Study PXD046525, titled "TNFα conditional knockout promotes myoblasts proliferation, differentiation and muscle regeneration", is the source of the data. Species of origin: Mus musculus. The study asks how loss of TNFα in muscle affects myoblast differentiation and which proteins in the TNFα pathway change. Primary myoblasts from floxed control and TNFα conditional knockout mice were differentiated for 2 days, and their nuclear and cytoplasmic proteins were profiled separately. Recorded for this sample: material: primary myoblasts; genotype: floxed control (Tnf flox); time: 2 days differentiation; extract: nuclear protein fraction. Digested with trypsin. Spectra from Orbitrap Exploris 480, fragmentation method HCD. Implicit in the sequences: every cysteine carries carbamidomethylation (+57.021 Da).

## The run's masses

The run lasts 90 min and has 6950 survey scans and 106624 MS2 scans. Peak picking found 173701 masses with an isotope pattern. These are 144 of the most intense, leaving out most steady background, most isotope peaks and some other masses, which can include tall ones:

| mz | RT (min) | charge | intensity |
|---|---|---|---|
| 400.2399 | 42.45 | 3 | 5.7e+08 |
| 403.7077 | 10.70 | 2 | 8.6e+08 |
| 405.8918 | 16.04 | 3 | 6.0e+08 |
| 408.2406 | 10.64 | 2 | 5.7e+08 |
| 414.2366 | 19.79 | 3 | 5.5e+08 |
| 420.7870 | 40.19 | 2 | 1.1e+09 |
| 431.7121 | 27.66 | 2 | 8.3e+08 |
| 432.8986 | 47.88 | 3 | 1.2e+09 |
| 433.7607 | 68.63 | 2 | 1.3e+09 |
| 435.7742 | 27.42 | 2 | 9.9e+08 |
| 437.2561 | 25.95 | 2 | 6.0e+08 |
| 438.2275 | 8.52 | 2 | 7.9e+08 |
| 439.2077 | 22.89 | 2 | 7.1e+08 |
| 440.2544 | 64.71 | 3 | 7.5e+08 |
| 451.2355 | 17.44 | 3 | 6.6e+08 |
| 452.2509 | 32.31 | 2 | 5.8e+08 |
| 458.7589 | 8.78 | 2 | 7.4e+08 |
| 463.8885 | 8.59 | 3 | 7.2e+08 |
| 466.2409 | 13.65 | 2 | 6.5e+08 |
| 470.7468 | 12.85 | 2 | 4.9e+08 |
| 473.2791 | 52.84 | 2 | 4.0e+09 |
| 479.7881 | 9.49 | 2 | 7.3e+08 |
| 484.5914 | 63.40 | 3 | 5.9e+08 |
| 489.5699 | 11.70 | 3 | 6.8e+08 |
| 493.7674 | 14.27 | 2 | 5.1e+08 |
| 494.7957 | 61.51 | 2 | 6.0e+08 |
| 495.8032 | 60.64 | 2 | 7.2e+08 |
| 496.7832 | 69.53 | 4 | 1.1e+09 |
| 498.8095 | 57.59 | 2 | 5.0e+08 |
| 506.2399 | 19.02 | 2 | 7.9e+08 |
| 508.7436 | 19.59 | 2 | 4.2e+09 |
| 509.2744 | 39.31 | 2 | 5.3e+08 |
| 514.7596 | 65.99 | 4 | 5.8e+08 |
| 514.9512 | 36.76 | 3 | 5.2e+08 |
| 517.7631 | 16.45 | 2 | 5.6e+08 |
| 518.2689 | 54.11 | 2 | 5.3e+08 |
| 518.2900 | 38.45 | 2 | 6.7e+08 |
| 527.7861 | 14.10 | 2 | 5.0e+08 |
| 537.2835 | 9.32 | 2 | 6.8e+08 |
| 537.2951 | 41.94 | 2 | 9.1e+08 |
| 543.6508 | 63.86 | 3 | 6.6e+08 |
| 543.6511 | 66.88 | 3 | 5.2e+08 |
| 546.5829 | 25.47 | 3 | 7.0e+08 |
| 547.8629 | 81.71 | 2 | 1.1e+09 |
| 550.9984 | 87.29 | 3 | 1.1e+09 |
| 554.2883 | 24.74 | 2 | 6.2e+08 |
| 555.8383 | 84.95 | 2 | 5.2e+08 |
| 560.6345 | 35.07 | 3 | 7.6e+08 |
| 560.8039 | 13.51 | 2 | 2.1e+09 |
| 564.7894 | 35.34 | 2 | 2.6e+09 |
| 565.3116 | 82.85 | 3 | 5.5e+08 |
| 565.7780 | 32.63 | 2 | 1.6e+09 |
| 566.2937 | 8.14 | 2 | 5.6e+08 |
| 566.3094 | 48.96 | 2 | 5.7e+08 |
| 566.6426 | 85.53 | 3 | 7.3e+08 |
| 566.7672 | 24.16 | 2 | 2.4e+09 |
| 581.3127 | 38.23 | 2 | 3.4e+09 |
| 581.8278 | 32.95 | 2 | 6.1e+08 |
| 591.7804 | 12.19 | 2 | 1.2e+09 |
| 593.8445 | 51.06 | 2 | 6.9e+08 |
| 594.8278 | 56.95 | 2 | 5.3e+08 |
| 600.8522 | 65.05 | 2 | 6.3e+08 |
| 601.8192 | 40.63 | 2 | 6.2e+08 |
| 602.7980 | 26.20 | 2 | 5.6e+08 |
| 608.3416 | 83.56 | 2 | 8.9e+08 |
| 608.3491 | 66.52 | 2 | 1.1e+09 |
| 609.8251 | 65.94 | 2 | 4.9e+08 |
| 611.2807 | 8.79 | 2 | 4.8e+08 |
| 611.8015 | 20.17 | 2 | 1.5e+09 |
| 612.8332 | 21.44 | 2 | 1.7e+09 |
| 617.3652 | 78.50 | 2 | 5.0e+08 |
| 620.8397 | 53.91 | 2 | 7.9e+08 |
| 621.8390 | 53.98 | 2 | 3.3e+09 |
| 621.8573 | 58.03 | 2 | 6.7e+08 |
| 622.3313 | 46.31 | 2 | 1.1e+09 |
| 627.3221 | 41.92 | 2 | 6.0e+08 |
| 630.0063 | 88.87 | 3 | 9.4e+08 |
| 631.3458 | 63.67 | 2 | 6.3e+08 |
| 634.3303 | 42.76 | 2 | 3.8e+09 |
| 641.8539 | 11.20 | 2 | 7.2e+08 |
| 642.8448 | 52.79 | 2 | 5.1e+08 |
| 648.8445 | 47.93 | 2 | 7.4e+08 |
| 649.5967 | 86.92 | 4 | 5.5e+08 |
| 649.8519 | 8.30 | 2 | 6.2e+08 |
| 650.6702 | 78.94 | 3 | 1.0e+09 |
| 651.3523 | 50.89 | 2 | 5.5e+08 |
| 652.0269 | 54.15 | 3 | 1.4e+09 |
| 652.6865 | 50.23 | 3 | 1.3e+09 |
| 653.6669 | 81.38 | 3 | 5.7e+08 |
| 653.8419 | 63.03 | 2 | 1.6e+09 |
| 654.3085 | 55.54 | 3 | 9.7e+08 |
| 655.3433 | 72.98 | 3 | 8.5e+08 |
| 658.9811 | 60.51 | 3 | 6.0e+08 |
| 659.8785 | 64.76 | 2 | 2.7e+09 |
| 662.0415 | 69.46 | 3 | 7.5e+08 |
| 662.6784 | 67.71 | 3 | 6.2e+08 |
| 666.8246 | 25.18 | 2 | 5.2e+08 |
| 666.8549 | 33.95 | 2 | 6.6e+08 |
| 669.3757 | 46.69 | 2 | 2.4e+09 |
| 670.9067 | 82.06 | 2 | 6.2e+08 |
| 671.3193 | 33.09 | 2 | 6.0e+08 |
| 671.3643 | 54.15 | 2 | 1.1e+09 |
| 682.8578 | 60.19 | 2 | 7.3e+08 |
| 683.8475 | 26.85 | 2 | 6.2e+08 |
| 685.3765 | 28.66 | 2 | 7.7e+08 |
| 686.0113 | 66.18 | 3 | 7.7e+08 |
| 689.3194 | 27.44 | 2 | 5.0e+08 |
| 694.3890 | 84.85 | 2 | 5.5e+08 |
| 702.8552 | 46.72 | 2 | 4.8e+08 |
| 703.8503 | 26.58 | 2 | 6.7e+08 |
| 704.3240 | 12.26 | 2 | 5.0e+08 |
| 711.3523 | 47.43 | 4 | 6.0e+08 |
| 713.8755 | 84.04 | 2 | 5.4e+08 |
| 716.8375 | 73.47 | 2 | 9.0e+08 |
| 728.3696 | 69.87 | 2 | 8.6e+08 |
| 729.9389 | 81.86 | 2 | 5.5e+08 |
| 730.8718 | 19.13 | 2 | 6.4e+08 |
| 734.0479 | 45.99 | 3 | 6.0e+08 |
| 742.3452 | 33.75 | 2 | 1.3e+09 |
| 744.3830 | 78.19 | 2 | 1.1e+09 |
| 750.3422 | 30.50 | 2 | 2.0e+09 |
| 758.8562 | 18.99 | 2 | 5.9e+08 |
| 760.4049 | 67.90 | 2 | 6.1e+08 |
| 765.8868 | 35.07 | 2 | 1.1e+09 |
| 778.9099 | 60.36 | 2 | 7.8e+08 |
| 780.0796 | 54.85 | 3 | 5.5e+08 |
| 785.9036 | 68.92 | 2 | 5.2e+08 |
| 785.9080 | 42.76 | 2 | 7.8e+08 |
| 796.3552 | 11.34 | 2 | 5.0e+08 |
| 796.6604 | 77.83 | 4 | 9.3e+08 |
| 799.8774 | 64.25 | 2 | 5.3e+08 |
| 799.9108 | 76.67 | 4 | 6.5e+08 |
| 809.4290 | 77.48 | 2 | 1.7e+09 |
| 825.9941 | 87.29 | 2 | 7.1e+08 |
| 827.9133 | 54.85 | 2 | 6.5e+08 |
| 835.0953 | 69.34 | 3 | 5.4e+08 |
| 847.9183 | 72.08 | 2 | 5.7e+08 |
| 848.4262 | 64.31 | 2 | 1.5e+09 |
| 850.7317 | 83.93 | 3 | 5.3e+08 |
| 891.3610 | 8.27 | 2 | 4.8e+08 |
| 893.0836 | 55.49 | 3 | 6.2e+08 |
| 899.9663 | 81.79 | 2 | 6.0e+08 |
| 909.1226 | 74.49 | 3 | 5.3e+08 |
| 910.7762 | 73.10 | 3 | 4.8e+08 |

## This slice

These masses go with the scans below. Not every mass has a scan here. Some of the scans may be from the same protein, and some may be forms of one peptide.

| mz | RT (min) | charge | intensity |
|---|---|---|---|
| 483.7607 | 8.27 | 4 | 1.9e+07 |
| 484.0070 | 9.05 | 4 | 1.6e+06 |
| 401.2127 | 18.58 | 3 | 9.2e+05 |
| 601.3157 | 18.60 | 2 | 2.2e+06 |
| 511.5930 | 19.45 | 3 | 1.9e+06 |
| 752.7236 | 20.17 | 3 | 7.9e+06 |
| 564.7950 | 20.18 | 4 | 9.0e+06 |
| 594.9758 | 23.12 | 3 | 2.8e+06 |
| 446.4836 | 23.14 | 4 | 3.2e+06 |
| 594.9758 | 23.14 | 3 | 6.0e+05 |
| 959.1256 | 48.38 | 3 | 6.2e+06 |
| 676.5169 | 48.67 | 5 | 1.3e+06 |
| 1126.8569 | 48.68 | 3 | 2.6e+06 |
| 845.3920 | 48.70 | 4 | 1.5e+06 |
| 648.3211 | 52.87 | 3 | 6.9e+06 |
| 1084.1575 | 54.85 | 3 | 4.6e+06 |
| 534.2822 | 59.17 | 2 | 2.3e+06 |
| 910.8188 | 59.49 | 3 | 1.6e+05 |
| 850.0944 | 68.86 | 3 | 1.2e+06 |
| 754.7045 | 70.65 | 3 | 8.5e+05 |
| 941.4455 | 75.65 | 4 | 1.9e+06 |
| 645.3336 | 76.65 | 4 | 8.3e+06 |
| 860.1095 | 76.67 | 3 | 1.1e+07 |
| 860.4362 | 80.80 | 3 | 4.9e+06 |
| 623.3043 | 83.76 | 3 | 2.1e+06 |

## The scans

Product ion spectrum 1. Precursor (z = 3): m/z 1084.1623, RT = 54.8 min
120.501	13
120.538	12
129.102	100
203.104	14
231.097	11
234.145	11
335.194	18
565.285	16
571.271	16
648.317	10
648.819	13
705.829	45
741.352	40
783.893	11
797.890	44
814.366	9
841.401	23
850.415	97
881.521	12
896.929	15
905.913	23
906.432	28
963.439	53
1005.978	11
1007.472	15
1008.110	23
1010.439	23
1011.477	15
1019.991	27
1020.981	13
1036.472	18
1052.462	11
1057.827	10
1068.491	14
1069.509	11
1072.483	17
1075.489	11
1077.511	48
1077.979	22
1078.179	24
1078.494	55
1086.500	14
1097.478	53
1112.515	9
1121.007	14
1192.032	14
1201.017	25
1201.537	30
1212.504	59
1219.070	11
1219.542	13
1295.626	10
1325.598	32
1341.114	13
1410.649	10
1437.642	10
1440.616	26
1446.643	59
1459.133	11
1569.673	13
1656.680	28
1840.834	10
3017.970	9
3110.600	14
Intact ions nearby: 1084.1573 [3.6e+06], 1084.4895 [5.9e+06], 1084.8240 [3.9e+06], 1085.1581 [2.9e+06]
Rank 1: TEKPDQDRDPIDALSEDLDSCPSTTETSK (prob. 99%)
Fragment ions: y1-18 at 129.102, y8 at 850.415, y11 at 1212.504, y26^2 at 1446.643, parent-17^3 at 1078.494, b17^2 at 963.439, y10 at 1097.478, b19^2 at 1077.511, b12^2 at 705.829, b14^2 at 797.890, b13^2 at 741.352, y12 at 1325.598, y15 at 1656.680, b18^2 at 1019.991, y13 at 1440.616, b21^2 at 1201.017, b15^2 at 841.401, b16^2 at 905.913, y9 at 1010.439, y3 at 335.194, y5 at 565.285, b5 at 571.271, b16-18^2 at 896.929, b18-17^2 at 1011.477, b21-18^2 at 1192.032, b19-18^2 at 1068.491, b20^2 at 1121.007, a2 at 203.104, y14 at 1569.673, b11^2 iso1 at 648.819, y2 at 234.145, y22^2 at 1219.070, b2 at 231.097, y26-18^2 at 1437.642, b12 at 1410.649, y17 at 1840.834, b11^2 at 648.317, b11 at 1295.626, b7 at 814.366, b20-17^2 at 1112.515

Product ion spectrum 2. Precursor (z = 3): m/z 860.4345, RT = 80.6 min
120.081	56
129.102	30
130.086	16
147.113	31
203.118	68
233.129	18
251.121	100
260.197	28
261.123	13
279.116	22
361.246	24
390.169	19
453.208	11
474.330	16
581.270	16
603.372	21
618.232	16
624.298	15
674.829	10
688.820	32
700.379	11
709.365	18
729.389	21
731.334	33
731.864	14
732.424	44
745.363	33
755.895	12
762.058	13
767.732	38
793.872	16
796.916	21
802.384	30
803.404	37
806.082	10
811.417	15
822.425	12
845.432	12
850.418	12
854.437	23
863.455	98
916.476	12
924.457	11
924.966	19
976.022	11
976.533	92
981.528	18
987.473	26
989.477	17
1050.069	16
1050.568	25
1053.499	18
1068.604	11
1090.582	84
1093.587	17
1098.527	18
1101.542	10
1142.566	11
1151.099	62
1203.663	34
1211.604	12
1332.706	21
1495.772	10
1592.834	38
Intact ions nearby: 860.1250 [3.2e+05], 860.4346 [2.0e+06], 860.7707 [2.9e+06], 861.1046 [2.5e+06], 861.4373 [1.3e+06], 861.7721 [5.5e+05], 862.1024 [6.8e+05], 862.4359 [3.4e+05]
Rank 1: FMN[+0.9840]SHLQKPYEINLMEELTLK (prob. 98%)
Fragment ions: a2 at 251.121, y7 at 863.455, y8 at 976.533, y9 at 1090.582, y19^2 at 1151.099, imm F at 120.081, y19^3 at 767.732, y13 at 1592.834, y10 at 1203.663, b12^2 at 745.363, b11^2 at 688.820, y1 at 147.113, y1-18 at 129.102, b13^2 at 802.384, y2 at 260.197, b8 at 987.473, y17^2 iso1 at 1050.568, y3 at 361.246, parent-18^3 at 854.437, b2 at 279.116, y5 at 603.372, y11 at 1332.706, y18^3 at 729.389, y13^2 at 796.916, PYE internal at 390.169, y16^2 at 981.528, PY-28 internal at 233.129, y18^2 at 1093.587, y17^2 at 1050.069, y1-17 at 130.086, b13-17^2 at 793.872, b5 at 618.232, y4 at 474.330, b10^2 at 624.298, y20^3 at 811.417, PY internal at 261.123, y15-17^2 at 916.476, b14-17^2 at 850.418, N[+0.9840]SHL internal at 453.208, y12 at 1495.772

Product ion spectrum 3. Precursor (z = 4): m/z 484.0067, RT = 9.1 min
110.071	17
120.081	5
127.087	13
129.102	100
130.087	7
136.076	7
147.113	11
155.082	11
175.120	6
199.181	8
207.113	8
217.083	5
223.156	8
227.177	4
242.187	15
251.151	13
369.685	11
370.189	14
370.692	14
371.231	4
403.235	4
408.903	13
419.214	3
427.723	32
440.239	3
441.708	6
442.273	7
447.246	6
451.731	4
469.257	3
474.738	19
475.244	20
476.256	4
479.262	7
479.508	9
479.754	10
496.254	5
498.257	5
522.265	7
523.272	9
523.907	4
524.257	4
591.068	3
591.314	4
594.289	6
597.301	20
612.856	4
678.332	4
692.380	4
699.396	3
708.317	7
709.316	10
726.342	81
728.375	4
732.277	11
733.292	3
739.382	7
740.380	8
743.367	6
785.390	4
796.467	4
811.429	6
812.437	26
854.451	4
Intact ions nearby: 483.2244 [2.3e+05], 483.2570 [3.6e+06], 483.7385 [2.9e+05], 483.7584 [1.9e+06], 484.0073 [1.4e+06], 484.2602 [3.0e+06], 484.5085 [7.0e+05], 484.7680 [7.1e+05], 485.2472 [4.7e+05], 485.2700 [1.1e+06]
Rank 1: HLLDN[+0.9840]DGKDKPEKPPTK (prob. 95%)
Fragment ions: y1-18 at 129.102, imm H at 110.071, y11^3 at 408.903, b2 at 251.151, y1 at 147.113, parent-17^4 at 479.754, b6 at 709.316, parent-18^4 at 479.508, a2 at 223.156, b4 at 479.262, y1-17 at 130.087, b5 at 594.289, y12^3 at 447.246, y11^2 at 612.856, y14^2 at 785.390

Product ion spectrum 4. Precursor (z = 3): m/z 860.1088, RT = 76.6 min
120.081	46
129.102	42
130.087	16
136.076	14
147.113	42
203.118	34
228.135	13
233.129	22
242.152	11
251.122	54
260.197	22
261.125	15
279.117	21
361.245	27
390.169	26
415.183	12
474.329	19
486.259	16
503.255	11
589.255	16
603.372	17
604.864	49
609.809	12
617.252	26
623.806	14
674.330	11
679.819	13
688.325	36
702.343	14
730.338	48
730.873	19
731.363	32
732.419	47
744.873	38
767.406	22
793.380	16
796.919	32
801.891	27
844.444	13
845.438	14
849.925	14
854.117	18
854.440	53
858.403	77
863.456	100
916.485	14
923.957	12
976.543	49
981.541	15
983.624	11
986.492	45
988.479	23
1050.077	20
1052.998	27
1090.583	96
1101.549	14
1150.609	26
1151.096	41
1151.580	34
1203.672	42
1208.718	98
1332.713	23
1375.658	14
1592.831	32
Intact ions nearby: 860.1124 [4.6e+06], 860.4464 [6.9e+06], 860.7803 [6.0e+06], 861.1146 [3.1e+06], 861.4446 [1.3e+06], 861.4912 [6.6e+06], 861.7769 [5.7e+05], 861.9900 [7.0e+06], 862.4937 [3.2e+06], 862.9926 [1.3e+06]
Against scan 2, this peptide measures about 0.98 Da lighter. Recurring here: scan 2's y8, y9, y10, y11, y13, y13^2, y16^2 and y17^2. Moved by the same mass, divided by the ion's charge: scan 2's b5 to 617.252, b8 to 986.492, b10^2 to 623.806, b11^2 to 688.325, b12^2 to 744.873.
Rank 1: FMNSHLQKPYEINLMEELTLK (prob. 99%)
Fragment ions: y7 at 863.456, y9 at 1090.583, b7 at 858.403, a2 at 251.122, parent-17^3 at 854.440, y8 at 976.543, b6 at 730.338, y6 at 732.419, imm F at 120.081, b8 at 986.492, y1-18 at 129.102, y1 at 147.113, y10 at 1203.672, b12^2 at 744.873, b11^2 at 688.325, y13 at 1592.831, y13^2 at 796.919, b17^2 at 1052.998, b13^2 at 801.891, y3 at 361.245, b5 at 617.252, PYE internal at 390.169, y19^2 at 1150.609, b16^2 at 988.479, y11 at 1332.713, y2 at 260.197, PY-28 internal at 233.129, y19^3 at 767.406, b2 at 279.117, y17^2 at 1050.077, y4 at 474.329, parent-18^3 at 854.117, y5 at 603.372, y1-17 at 130.087, a5 at 589.255, b13-17^2 at 793.380, PY internal at 261.125, y16^2 at 981.541, a6 at 702.343, b14-17^2 at 849.925, b11 at 1375.658, y15-17^2 at 916.485, imm Y at 136.076, b10^2 at 623.806, y7-18 at 845.438, b11-17^2 at 679.819, IN internal at 228.135, b15^2 at 923.957, PYEI internal at 503.255, LQ internal at 242.152

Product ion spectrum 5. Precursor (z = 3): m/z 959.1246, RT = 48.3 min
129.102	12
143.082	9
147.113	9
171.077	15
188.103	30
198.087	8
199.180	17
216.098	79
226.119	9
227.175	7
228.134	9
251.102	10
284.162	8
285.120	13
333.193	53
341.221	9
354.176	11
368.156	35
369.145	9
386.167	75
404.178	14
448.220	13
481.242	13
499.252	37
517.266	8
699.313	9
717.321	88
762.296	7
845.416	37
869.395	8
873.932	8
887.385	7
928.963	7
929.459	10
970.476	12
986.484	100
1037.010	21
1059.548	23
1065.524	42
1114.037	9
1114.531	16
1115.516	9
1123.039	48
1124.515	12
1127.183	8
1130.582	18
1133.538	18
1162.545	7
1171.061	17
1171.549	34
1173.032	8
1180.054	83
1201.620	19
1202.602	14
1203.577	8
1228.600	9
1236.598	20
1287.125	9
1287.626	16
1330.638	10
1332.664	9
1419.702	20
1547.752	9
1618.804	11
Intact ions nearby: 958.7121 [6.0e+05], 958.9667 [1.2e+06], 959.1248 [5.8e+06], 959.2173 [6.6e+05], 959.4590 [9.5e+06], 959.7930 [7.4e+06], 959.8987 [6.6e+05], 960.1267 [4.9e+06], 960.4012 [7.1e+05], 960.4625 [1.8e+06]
Rank 1: NTSTINN[+0.9840]GTPQQAQSMAATIKPGDDWK (prob. 98%)
Fragment ions: y18^2 at 986.484, y6 at 717.321, y22^2 at 1180.054, b2 at 216.098, b4-18 at 386.167, y2 at 333.193, y21^2 at 1123.039, y20^2 at 1065.524, y7 at 845.416, b5-18 at 499.252, y22-17^2 at 1171.549, a2 at 188.103, y9 at 1059.548, y19^2 at 1037.010, y23^2 at 1236.598, y13 at 1419.702, y11 at 1201.620, y10 at 1130.582, y21-18^2 iso1 at 1114.531, y24^2 iso1 at 1287.626, b4 at 404.178, b3-18 at 285.120, y3 at 448.220, y1-18 at 129.102, y15 at 1618.804, PQQ internal at 354.176, y25^2 at 1330.638, IN internal at 228.134, y14 at 1547.752, AA internal at 143.082, y12 at 1332.664, y24^2 at 1287.125, PQ internal at 226.119, y6-18 at 699.313, y1 at 147.113, y21-18^2 at 1114.037, y16^2 at 873.932, b5 at 517.266, b2-18 at 198.087

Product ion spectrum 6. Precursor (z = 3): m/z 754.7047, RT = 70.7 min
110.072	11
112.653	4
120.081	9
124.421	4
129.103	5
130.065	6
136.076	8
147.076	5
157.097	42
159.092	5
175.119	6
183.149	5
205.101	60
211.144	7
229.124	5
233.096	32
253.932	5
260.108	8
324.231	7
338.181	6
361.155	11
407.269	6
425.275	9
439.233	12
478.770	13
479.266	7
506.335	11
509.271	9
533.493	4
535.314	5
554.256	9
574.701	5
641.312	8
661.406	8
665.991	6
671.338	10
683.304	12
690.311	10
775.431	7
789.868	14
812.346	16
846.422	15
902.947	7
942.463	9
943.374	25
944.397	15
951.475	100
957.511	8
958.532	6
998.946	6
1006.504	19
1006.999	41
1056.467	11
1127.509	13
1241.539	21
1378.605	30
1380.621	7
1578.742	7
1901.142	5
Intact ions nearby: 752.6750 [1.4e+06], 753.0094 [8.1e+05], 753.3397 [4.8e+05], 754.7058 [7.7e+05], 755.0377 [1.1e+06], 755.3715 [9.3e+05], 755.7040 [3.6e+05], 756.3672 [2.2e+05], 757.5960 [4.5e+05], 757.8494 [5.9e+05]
Rank 1: TMQPLLTVHNALMEEDTYR (prob. 99%)
Fragment ions: y16^2 at 951.475, a2 at 205.101, y17-17^2 at 1006.999, b2 at 233.096, y11 at 1378.605, y7 at 943.374, y10 at 1241.539, y17-18^2 at 1006.504, y6 at 812.346, y14^2 at 846.422, y13^2 at 789.868, y9 at 1127.509, y3 at 439.233, y5 at 683.304, y8 at 1056.467, b3 at 361.155, imm H at 110.072, y16-18^2 at 942.463, y4 at 554.256, PLLT internal at 425.275, imm Y at 136.076, MQ internal at 260.108, PLLTVH internal at 661.406, PLL internal at 324.231, PL internal at 211.144, y15^2 at 902.947, y13 at 1578.742, y1 at 175.119, y2 at 338.181, PL-28 internal at 183.149

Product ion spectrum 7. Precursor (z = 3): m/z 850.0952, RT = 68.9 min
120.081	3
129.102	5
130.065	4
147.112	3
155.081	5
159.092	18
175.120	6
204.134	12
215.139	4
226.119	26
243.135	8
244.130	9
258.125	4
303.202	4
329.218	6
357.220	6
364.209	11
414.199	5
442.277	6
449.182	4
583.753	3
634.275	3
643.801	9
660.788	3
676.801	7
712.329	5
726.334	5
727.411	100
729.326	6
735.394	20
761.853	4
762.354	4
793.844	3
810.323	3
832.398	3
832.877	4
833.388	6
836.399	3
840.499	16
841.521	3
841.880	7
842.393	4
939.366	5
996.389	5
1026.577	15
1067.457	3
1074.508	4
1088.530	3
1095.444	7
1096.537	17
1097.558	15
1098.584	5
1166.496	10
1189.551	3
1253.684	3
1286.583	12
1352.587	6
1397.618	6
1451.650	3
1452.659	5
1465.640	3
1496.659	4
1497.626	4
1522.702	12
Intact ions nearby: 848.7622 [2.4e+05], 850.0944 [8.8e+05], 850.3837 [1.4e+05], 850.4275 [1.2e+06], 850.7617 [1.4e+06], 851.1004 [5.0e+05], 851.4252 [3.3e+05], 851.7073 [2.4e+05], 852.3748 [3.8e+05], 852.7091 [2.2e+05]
Rank 1: ATALPSDNHCVEGVAWLPSTPGIR (prob. 90%)
Fragment ions: y7 at 727.411, b3-18 at 226.119, imm W at 159.092, y20^2 at 1096.537, y8 at 840.499, y9 at 1026.577, b15 at 1522.702, y7^2 at 364.209, b3 at 244.130, b13^2 at 676.801, a4 at 329.218, b4 at 357.220, y4 at 442.277, y1 at 175.120, b13 at 1352.587, b14^2 at 726.334, b2-18 at 155.081, b14 iso1 at 1452.659, b15^2 iso1 at 762.354, AW internal at 258.125, b15^2 at 761.853, b10 at 1067.457, b14 at 1451.650, y12 at 1253.684

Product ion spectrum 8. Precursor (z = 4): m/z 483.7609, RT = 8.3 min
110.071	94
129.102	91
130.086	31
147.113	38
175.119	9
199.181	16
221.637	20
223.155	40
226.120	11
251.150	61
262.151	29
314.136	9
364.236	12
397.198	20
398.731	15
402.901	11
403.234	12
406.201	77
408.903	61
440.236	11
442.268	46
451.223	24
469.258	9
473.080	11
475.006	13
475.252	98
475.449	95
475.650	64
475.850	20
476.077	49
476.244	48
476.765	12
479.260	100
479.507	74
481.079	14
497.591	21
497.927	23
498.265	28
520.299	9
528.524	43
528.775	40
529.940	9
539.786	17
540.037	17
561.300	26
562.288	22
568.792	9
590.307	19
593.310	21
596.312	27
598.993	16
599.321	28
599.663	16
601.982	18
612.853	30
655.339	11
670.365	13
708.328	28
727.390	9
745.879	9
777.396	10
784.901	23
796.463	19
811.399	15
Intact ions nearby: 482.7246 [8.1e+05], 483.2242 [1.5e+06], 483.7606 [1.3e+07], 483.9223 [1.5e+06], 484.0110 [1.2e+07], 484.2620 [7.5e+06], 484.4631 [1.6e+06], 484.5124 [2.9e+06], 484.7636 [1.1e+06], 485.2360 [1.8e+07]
Compared with scan 3, this peptide measures about 0.98 Da lighter. The peaks in common include that scan's b2, b4, y1, y11^2 and y11^3. Moved by the same mass, divided by the ion's charge: scan 3's b5 to 593.310, b6 to 708.328, y14^2 to 784.901.
Rank 1: HLLDNDGKDKPEKPPTK (prob. 99%)
Fragment ions: b4 at 479.260, imm H at 110.071, y1-18 at 129.102, parent-17^4 at 479.507, b2 at 251.150, y11^3 at 408.903, y4 at 442.268, a2 at 223.155, y1 at 147.113, y1-17 at 130.086, y11^2 at 612.853, b6 at 708.328, b13^3 iso2 at 498.265, y15^3 at 561.300, y14^2 at 784.901, b13^3 iso1 at 497.927, b15^3 at 562.288, b13^3 at 497.591, b5 at 593.310, y4^2 at 221.637, y7 at 796.463, y16^3 at 598.993, y7^2 at 398.731, y12^2 at 670.365, b3 at 364.236, y13^2 at 727.390, y9^2 at 520.299, b14^3 at 529.940, b10^2 at 568.792, b13^2 at 745.879

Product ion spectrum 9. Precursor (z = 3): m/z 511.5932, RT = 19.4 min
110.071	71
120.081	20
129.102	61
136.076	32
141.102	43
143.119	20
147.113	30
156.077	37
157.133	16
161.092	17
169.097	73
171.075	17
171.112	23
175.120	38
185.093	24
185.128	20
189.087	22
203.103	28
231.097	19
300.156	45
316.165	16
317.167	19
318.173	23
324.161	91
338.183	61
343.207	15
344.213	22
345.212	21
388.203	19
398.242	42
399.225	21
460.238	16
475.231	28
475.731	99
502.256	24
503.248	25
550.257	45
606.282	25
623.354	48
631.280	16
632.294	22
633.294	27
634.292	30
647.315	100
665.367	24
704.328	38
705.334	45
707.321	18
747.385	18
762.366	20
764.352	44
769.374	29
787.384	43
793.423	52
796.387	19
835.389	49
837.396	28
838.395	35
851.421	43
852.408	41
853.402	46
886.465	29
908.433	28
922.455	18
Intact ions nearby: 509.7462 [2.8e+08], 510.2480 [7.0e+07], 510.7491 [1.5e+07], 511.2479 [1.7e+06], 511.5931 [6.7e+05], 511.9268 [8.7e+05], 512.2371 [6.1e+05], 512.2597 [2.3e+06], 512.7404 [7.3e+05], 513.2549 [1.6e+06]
Rank 1: LGEKEETVPPDYR (prob. 99%)
Fragment ions: y5 at 647.315, y5^2 at 324.161, y2 at 338.183, b3 at 300.156, y4 at 550.257, b7 at 787.384, y1 at 175.120, imm Y at 136.076, b7-18 at 769.374, b2 at 171.112, a2 at 143.119

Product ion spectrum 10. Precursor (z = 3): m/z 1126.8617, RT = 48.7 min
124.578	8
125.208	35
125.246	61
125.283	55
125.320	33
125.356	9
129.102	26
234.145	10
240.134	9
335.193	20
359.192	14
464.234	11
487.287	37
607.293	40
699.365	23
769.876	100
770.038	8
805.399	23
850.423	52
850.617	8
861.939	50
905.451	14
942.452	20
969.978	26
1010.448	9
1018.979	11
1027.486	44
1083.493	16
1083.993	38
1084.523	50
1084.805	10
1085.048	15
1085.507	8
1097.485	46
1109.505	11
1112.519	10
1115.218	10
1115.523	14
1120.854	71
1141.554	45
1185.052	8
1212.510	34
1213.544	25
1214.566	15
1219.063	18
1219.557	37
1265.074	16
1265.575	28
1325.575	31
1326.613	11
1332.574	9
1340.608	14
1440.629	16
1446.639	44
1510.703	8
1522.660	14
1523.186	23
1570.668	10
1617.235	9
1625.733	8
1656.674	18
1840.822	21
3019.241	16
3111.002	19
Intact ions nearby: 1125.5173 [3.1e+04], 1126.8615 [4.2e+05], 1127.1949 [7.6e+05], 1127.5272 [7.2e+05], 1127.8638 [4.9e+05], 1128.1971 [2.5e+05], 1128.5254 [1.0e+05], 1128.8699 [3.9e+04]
Relative to scan 1, the neutral mass is about 128.10 Da heavier. Shared peaks include that scan's y10, y11, y12, y13, y15, y17, y22^2 and y26^2. Moved by the same mass, divided by the ion's charge: that scan's b2 to 359.192 (b3 here), b5 to 699.365 (b6 here), b7 to 942.452 (b8 here), b12^2 to 769.876 (b13^2 here), b13^2 to 805.399 (b14^2 here).
Rank 1: KTEKPDQDRDPIDALSEDLDSCPSTTETSK (prob. 99%)
Fragment ions: b13^2 at 769.876, parent-18^3 at 1120.854, y8 at 850.423, b15^2 at 861.939, y10 at 1097.485, b20^2 at 1141.554, y26^2 at 1446.639, b18^2 at 1027.486, b10^2 at 607.293, y20^2 iso1 at 1083.993, y22^2 iso1 at 1219.557, b4 at 487.287, y11 at 1212.510, y12 at 1325.575, b22^2 iso1 at 1265.575, y1-18 at 129.102, b17^2 at 969.978, b6 at 699.365, b14^2 at 805.399, y17 at 1840.822, y3 at 335.193, b8 at 942.452, y15 at 1656.674, y22^2 at 1219.063, b22^2 at 1265.074, y13 at 1440.629, y20^2 at 1083.493, b27^2 at 1522.660, b3 at 359.192, y24^2 at 1340.608, b16^2 at 905.451, y4 at 464.234, b18-17^2 at 1018.979, y2 at 234.145, y29-17^2 at 1617.235, y9 at 1010.448, b21^2 at 1185.052, y29^2 at 1625.733, y27^2 at 1510.703

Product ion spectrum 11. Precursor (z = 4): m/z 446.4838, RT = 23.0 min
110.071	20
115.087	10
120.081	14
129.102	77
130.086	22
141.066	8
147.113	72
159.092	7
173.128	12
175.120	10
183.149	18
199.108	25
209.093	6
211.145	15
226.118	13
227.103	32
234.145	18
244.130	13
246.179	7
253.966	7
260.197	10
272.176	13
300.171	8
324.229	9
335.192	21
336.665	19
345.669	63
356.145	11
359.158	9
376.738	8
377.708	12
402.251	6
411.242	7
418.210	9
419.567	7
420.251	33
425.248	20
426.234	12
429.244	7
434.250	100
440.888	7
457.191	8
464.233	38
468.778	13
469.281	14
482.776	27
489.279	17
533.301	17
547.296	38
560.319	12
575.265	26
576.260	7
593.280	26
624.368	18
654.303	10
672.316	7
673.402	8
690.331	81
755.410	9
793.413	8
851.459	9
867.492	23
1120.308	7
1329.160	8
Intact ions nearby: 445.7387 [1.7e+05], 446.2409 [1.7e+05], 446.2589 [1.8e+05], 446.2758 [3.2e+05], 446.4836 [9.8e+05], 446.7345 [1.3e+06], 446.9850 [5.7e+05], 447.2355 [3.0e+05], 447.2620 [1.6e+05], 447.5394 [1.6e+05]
Rank 1: DKDGKPLLPEPEETSK (prob. 99%)
Fragment ions: b8^2 at 434.250, y6 at 690.331, y1-18 at 129.102, y1 at 147.113, y6^2 at 345.669, y4 at 464.233, b10^2 at 547.296, b2-17 at 227.103, b9^2 at 482.776, y5 at 593.280, y5-18 at 575.265, b8 at 867.492, y1-17 at 130.086, y3 at 335.192, b8-18^2 at 425.248, y6-18^2 at 336.665, PL-28 internal at 183.149, y2 at 234.145, PL internal at 211.145, b2-18 at 226.118, b2 at 244.130, b7^2 at 377.708, EPE internal at 356.145, b3 at 359.158, PLL internal at 324.229, PEET internal at 457.191, KDGK internal at 429.244, y6-18 at 672.316, y3-18^2 at 159.092

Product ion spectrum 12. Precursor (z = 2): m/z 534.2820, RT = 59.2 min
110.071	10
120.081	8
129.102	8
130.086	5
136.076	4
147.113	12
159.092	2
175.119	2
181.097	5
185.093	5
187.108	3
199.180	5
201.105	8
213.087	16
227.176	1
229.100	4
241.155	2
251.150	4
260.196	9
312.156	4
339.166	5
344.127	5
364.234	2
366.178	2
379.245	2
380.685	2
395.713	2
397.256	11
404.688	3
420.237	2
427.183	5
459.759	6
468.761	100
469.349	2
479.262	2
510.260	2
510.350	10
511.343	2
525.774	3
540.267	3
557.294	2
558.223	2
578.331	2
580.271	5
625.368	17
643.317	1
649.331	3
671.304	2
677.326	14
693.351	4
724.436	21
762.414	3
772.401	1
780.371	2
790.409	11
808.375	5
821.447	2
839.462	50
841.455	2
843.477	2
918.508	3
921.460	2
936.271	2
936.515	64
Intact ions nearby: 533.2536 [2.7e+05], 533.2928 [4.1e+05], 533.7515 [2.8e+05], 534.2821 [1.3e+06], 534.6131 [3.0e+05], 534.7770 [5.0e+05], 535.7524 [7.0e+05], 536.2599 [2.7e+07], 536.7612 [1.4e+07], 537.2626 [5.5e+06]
Rank 1: ASFHLDHLK (prob. 90%)
Fragment ions: y5 at 625.368, y1 at 147.113, y3 at 397.256, imm H at 110.071, y2 at 260.196, y1-18 at 129.102, imm F at 120.081, b7 at 808.375, y1-17 at 130.086, b7^2 at 404.688, parent-17^2 at 525.774, b8 at 921.460, y3-18 at 379.245

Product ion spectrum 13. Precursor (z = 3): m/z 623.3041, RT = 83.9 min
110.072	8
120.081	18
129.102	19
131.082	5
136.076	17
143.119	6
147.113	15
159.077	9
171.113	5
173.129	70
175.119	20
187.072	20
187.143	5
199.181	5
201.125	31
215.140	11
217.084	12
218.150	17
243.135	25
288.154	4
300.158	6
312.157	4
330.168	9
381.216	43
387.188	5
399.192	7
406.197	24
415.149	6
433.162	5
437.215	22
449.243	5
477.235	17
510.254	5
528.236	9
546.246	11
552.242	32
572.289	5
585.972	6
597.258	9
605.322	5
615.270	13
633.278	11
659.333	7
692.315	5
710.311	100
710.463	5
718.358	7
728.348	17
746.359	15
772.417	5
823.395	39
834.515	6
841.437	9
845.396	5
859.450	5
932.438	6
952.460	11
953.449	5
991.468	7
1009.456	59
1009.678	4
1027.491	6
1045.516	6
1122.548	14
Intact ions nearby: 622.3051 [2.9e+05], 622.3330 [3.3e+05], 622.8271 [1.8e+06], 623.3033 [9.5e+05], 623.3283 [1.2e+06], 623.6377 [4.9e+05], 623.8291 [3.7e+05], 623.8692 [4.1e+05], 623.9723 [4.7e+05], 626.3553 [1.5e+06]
Rank 1: SLSESELIGELSADFDR (prob. 99%)
Fragment ions: y6 at 710.311, a2 at 173.129, y9 at 1009.456, y7 at 823.395, y4 at 552.242, b2 at 201.125, EL internal at 243.135, y3 at 437.215, GE internal at 187.072, y1 at 175.119, imm F at 120.081, b7-18 at 728.348, b7 at 746.359, y10 at 1122.548, b6-18 at 615.270, SE internal at 217.084, EL-28 internal at 215.140, b6 at 633.278, LSE internal at 330.168, b8-18 at 841.437, SA internal at 159.077, b4-18 at 399.192, b10 at 1045.516, IGE internal at 300.158, IG-28 internal at 143.119, b10-18 at 1027.491, IG internal at 171.113, SA-28 internal at 131.082, b8 at 859.450, GELS internal at 387.188, b3 at 288.154, LSE-18 internal at 312.157

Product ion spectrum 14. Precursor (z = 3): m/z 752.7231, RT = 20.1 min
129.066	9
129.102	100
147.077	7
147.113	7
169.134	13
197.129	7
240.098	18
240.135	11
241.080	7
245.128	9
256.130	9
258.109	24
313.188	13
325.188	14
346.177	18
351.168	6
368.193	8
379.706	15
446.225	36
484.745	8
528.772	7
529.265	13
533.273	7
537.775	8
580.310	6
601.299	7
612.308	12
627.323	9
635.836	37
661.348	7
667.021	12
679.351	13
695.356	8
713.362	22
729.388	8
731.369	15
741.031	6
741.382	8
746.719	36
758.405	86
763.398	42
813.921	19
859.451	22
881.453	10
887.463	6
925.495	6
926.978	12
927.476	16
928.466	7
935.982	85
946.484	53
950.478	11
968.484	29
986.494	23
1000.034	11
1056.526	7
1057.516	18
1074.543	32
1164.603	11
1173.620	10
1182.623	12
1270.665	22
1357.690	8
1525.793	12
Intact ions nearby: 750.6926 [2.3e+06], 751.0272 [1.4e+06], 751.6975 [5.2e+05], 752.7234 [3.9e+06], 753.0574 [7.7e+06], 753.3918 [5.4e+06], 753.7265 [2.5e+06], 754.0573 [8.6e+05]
Rank 1: EQKPFTPASPVQSTPSKPSDK (prob. 99%)
Fragment ions: y1-18 at 129.102, y7 at 758.405, y18^2 at 935.982, y9 at 946.484, y15^2 at 763.398, y12^2 at 635.836, y4 at 446.225, parent-18^3 at 746.719, y10 at 1074.543, b9-18 at 968.484, b2 at 258.109, b9 at 986.494, y8 at 859.451, b6-18 at 713.362, y12 at 1270.665, y16^2 at 813.921, y10-17 at 1057.516, b2-18 at 240.098, PFT internal at 346.177, y18-17^2 at 927.476, b6 at 731.369, y7^2 at 379.706, PVQ internal at 325.188, PSK internal at 313.188, PV-28 internal at 169.134, y10-17^2 at 529.265, y13^2 at 679.351, y19^3 at 667.021, b11 at 1182.623, y18-18^2 at 926.978, b5-18 at 612.308, y15 at 1525.793, y19^2 at 1000.034, b11-18 at 1164.603, y11 at 1173.620, b8-18 at 881.453, PF internal at 245.128, PAS internal at 256.130, y12-17^2 at 627.323, b9-18^2 at 484.745, y10^2 at 537.775, b3-18 at 368.193, y7-17 at 741.382, y13 at 1357.690, y10-18^2 at 528.772, y1 at 147.113, b10-18^2 at 533.273, y9-18 at 928.466, y6 at 661.348, PV internal at 197.129, y10-18 at 1056.526, b2-17 at 241.080, PFTPAS internal at 601.299, y17^2 at 887.463, PASPVQ internal at 580.310

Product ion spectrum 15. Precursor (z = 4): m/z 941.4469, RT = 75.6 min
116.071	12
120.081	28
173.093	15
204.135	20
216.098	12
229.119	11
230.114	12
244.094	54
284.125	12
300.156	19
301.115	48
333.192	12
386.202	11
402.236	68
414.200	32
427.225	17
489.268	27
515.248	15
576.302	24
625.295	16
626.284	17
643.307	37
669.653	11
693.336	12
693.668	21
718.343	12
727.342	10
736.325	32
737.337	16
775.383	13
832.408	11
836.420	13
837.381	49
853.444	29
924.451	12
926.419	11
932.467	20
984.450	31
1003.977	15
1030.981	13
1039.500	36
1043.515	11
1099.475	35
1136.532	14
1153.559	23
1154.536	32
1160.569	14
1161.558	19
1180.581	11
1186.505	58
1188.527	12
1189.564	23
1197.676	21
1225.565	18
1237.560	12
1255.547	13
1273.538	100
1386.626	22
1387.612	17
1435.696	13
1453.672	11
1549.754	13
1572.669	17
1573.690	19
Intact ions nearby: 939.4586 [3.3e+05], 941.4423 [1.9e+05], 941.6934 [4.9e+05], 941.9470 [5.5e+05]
Rank 1: NEGITQPLPDSPKPMGTDQAIDALSSDFTCSSPTGK (prob. 99%)
Fragment ions: y12 at 1273.538, y4 at 402.236, y11 at 1186.505, b2 at 244.094, y8 at 837.381, b3 at 301.115, b6 at 643.307, b20^2 at 1039.500, y10 at 1099.475, y7 at 736.325, b4 at 414.200, y9 at 984.450, b8 at 853.444, imm F at 120.081, y5 at 489.268, y6 at 576.302, b22^2 at 1153.559, y13 at 1386.626, y2 at 204.135, EGI internal at 300.156, b6-17 at 626.284, b6-18 at 625.295, b5 at 515.248, b19^2 at 1003.977, b20-17^2 at 1030.981, b8-17 at 836.420, TQ internal at 230.114, a2 at 216.098, a4 at 386.202, ID internal at 229.119

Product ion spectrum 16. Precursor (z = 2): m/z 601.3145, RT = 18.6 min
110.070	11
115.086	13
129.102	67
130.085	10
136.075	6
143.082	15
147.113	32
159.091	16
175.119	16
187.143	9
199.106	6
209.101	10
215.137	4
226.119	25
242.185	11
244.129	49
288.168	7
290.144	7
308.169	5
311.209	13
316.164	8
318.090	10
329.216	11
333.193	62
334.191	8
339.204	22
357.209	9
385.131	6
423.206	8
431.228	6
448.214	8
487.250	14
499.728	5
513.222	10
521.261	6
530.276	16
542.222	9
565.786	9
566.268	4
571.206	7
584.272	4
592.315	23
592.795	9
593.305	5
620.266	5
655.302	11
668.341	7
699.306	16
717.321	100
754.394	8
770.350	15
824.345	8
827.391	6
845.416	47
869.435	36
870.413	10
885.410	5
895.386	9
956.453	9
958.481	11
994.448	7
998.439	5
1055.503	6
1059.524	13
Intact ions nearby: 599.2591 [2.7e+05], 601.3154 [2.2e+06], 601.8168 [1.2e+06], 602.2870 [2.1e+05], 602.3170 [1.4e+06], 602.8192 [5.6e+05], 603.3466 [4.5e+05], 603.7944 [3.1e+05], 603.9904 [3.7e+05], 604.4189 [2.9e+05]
Compared with scan 5, the neutral mass is about 1673.74 Da lighter. Shared peaks include scan 5's y1, y2, y3, y6 and y7.
Rank 1: AATIKPGDDWK (prob. 99%)
Fragment ions: y6 at 717.321, y1-18 at 129.102, y2 at 333.193, b3 at 244.129, y7 at 845.416, b9 at 869.435, y1 at 147.113, b3-18 at 226.119, parent-18^2 at 592.315, b4-18 at 339.204, y9^2 at 530.276, imm W at 159.091, y6-18 at 699.306, b2 at 143.082, a2 at 115.086, y8 at 958.481, a4 at 329.216, IK internal at 242.185, y1-17 at 130.085, b4 at 357.209, TI-28 internal at 187.143, parent-17^2 at 592.795, y10^2 at 565.786, y3 at 448.214, y7^2 at 423.206, y2-17 at 316.164, b10 at 1055.503, y9-18^2 at 521.261, y7-18 at 827.391, y5 at 620.266, TI internal at 215.137

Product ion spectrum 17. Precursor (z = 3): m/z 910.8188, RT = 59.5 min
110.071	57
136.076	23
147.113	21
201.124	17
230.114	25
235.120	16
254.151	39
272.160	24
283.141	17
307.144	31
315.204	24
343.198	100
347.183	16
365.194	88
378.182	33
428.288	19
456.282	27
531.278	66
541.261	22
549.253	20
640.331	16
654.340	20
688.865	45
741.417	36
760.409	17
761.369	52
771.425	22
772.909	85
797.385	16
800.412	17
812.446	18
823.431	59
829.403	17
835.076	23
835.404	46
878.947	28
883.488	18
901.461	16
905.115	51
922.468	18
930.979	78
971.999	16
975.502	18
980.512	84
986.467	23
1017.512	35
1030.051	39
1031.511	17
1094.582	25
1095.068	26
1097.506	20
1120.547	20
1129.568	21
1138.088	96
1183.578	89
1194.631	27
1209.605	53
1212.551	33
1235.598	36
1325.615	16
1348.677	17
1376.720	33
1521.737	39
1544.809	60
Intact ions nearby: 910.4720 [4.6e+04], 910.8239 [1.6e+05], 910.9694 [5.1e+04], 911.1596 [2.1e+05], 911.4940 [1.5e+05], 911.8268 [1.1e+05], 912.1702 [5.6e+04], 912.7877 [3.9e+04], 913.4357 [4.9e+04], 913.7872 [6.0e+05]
Rank 1: LSAAISEVVSQTPAPSTHAAAPLPGTEK (prob. 99%)
Fragment ions: b4 at 343.198, y23^2 at 1138.088, y16^2 at 772.909, y20^2 at 980.512, y19^2 at 930.979, y5 at 531.278, y16 at 1544.809, y17^2 at 823.431, imm H at 110.071, y14^2 at 688.865, y21^2 at 1030.051, b3-18 at 254.151, y7 at 741.417, y14 at 1376.720, y18-17^2 at 878.947, y24^2 at 1194.631, b5 at 456.282, QT internal at 230.114, a4 at 315.204, b3 at 272.160, b8 at 771.425, y23-17^2 at 1129.568, y1 at 147.113, b7-18 at 654.340, a5 at 428.288, y9 at 883.488, y19-17^2 at 922.468, y8 at 812.446, b2 at 201.124, y13^2 at 640.331, y20-17^2 at 971.999

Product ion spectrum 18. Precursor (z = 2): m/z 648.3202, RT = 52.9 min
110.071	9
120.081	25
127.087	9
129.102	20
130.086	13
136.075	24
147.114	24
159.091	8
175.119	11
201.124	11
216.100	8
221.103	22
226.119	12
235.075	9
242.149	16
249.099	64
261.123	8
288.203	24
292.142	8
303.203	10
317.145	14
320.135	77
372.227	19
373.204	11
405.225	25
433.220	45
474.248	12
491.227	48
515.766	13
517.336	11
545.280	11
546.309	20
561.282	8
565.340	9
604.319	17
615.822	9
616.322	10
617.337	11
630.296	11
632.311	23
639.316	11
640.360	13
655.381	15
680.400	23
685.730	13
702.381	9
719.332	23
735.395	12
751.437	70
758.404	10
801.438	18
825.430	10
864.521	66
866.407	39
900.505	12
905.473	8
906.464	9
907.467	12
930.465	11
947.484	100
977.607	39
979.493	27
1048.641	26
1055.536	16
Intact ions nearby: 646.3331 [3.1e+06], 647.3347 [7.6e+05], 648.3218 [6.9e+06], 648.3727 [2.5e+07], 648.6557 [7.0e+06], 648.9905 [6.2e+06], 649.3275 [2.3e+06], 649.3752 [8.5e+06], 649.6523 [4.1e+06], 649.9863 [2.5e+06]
Rank 1: TSQLFDLPCSK (prob. 99%)
Fragment ions: y4 at 491.227, y7 at 866.407, y8 at 979.493, imm F at 120.081, y1 at 147.114, y6 at 719.332, y1-18 at 129.102, y5 at 604.319, b3 at 317.145, y1-17 at 130.086, parent-18^2 at 639.316

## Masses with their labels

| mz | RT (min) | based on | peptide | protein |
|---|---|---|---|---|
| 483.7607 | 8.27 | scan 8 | HLLDNDGKDKPEKPPTK | Cast |
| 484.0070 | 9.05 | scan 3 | HLLDN[+0.9840]DGKDKPEKPPTK | Cast |
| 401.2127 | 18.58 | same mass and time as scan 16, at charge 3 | AATIKPGDDWK | Ddx6 |
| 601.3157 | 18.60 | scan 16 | AATIKPGDDWK | Ddx6 |
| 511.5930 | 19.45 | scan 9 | LGEKEETVPPDYR | Cast |
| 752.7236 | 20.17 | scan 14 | EQKPFTPASPVQSTPSKPSDK | Cast |
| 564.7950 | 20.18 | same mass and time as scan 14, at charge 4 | EQKPFTPASPVQSTPSKPSDK | Cast |
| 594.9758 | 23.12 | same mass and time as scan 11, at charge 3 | DKDGKPLLPEPEETSK | Cast |
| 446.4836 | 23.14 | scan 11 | DKDGKPLLPEPEETSK | Cast |
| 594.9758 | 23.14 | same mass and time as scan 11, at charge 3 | DKDGKPLLPEPEETSK | Cast |
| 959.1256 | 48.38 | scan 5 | NTSTINN[+0.9840]GTPQQAQSMAATIKPGDDWK | Ddx6 |
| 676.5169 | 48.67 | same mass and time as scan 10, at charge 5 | KTEKPDQDRDPIDALSEDLDSCPSTTETSK | Cast |
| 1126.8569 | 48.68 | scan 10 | KTEKPDQDRDPIDALSEDLDSCPSTTETSK | Cast |
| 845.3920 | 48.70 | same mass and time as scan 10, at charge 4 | KTEKPDQDRDPIDALSEDLDSCPSTTETSK | Cast |
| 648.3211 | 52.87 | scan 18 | TSQLFDLPCSK | Atxn1 |
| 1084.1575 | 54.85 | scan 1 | TEKPDQDRDPIDALSEDLDSCPSTTETSK | Cast |
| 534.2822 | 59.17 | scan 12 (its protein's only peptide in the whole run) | ASFHLDHLK | Cenpc (rests on one peptide) |
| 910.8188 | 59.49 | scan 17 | LSAAISEVVSQTPAPSTHAAAPLPGTEK | a variant or close relative of Cast |
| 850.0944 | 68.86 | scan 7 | ATALPSDNHCVEGVAWLPSTPGIR | Atxn1 |
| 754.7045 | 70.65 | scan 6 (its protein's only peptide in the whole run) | TMQPLLTVHNALMEEDTYR | St3gal1 (rests on one peptide) |
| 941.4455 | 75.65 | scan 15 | NEGITQPLPDSPKPMGTDQAIDALSSDFTCSSPTGK | Cast |
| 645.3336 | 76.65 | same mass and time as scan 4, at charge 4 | FMNSHLQKPYEINLMEELTLK | Ddx6 |
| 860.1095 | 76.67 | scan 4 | FMNSHLQKPYEINLMEELTLK | Ddx6 |
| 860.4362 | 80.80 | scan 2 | FMN[+0.9840]SHLQKPYEINLMEELTLK | Ddx6 |
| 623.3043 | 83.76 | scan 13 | SLSESELIGELSADFDR | Cast |

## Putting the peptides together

- Scans 1, 3, 8, 9, 10, 11, 13, 14, 15 and 17: 9 peptides of Calpastatin (Cast, P51125) or of its close relatives.
- Scans 2, 4, 5 and 16: 3 peptides of Probable ATP-dependent RNA helicase DDX6 (Ddx6, P54823). These scans cover residues 47-73 and 287-307 of its 483 residues.
- Scans 7 and 18: 2 peptides of Ataxin-1 (Atxn1, P54254). These scans cover residues 30-53 and 641-651 of its 791 residues.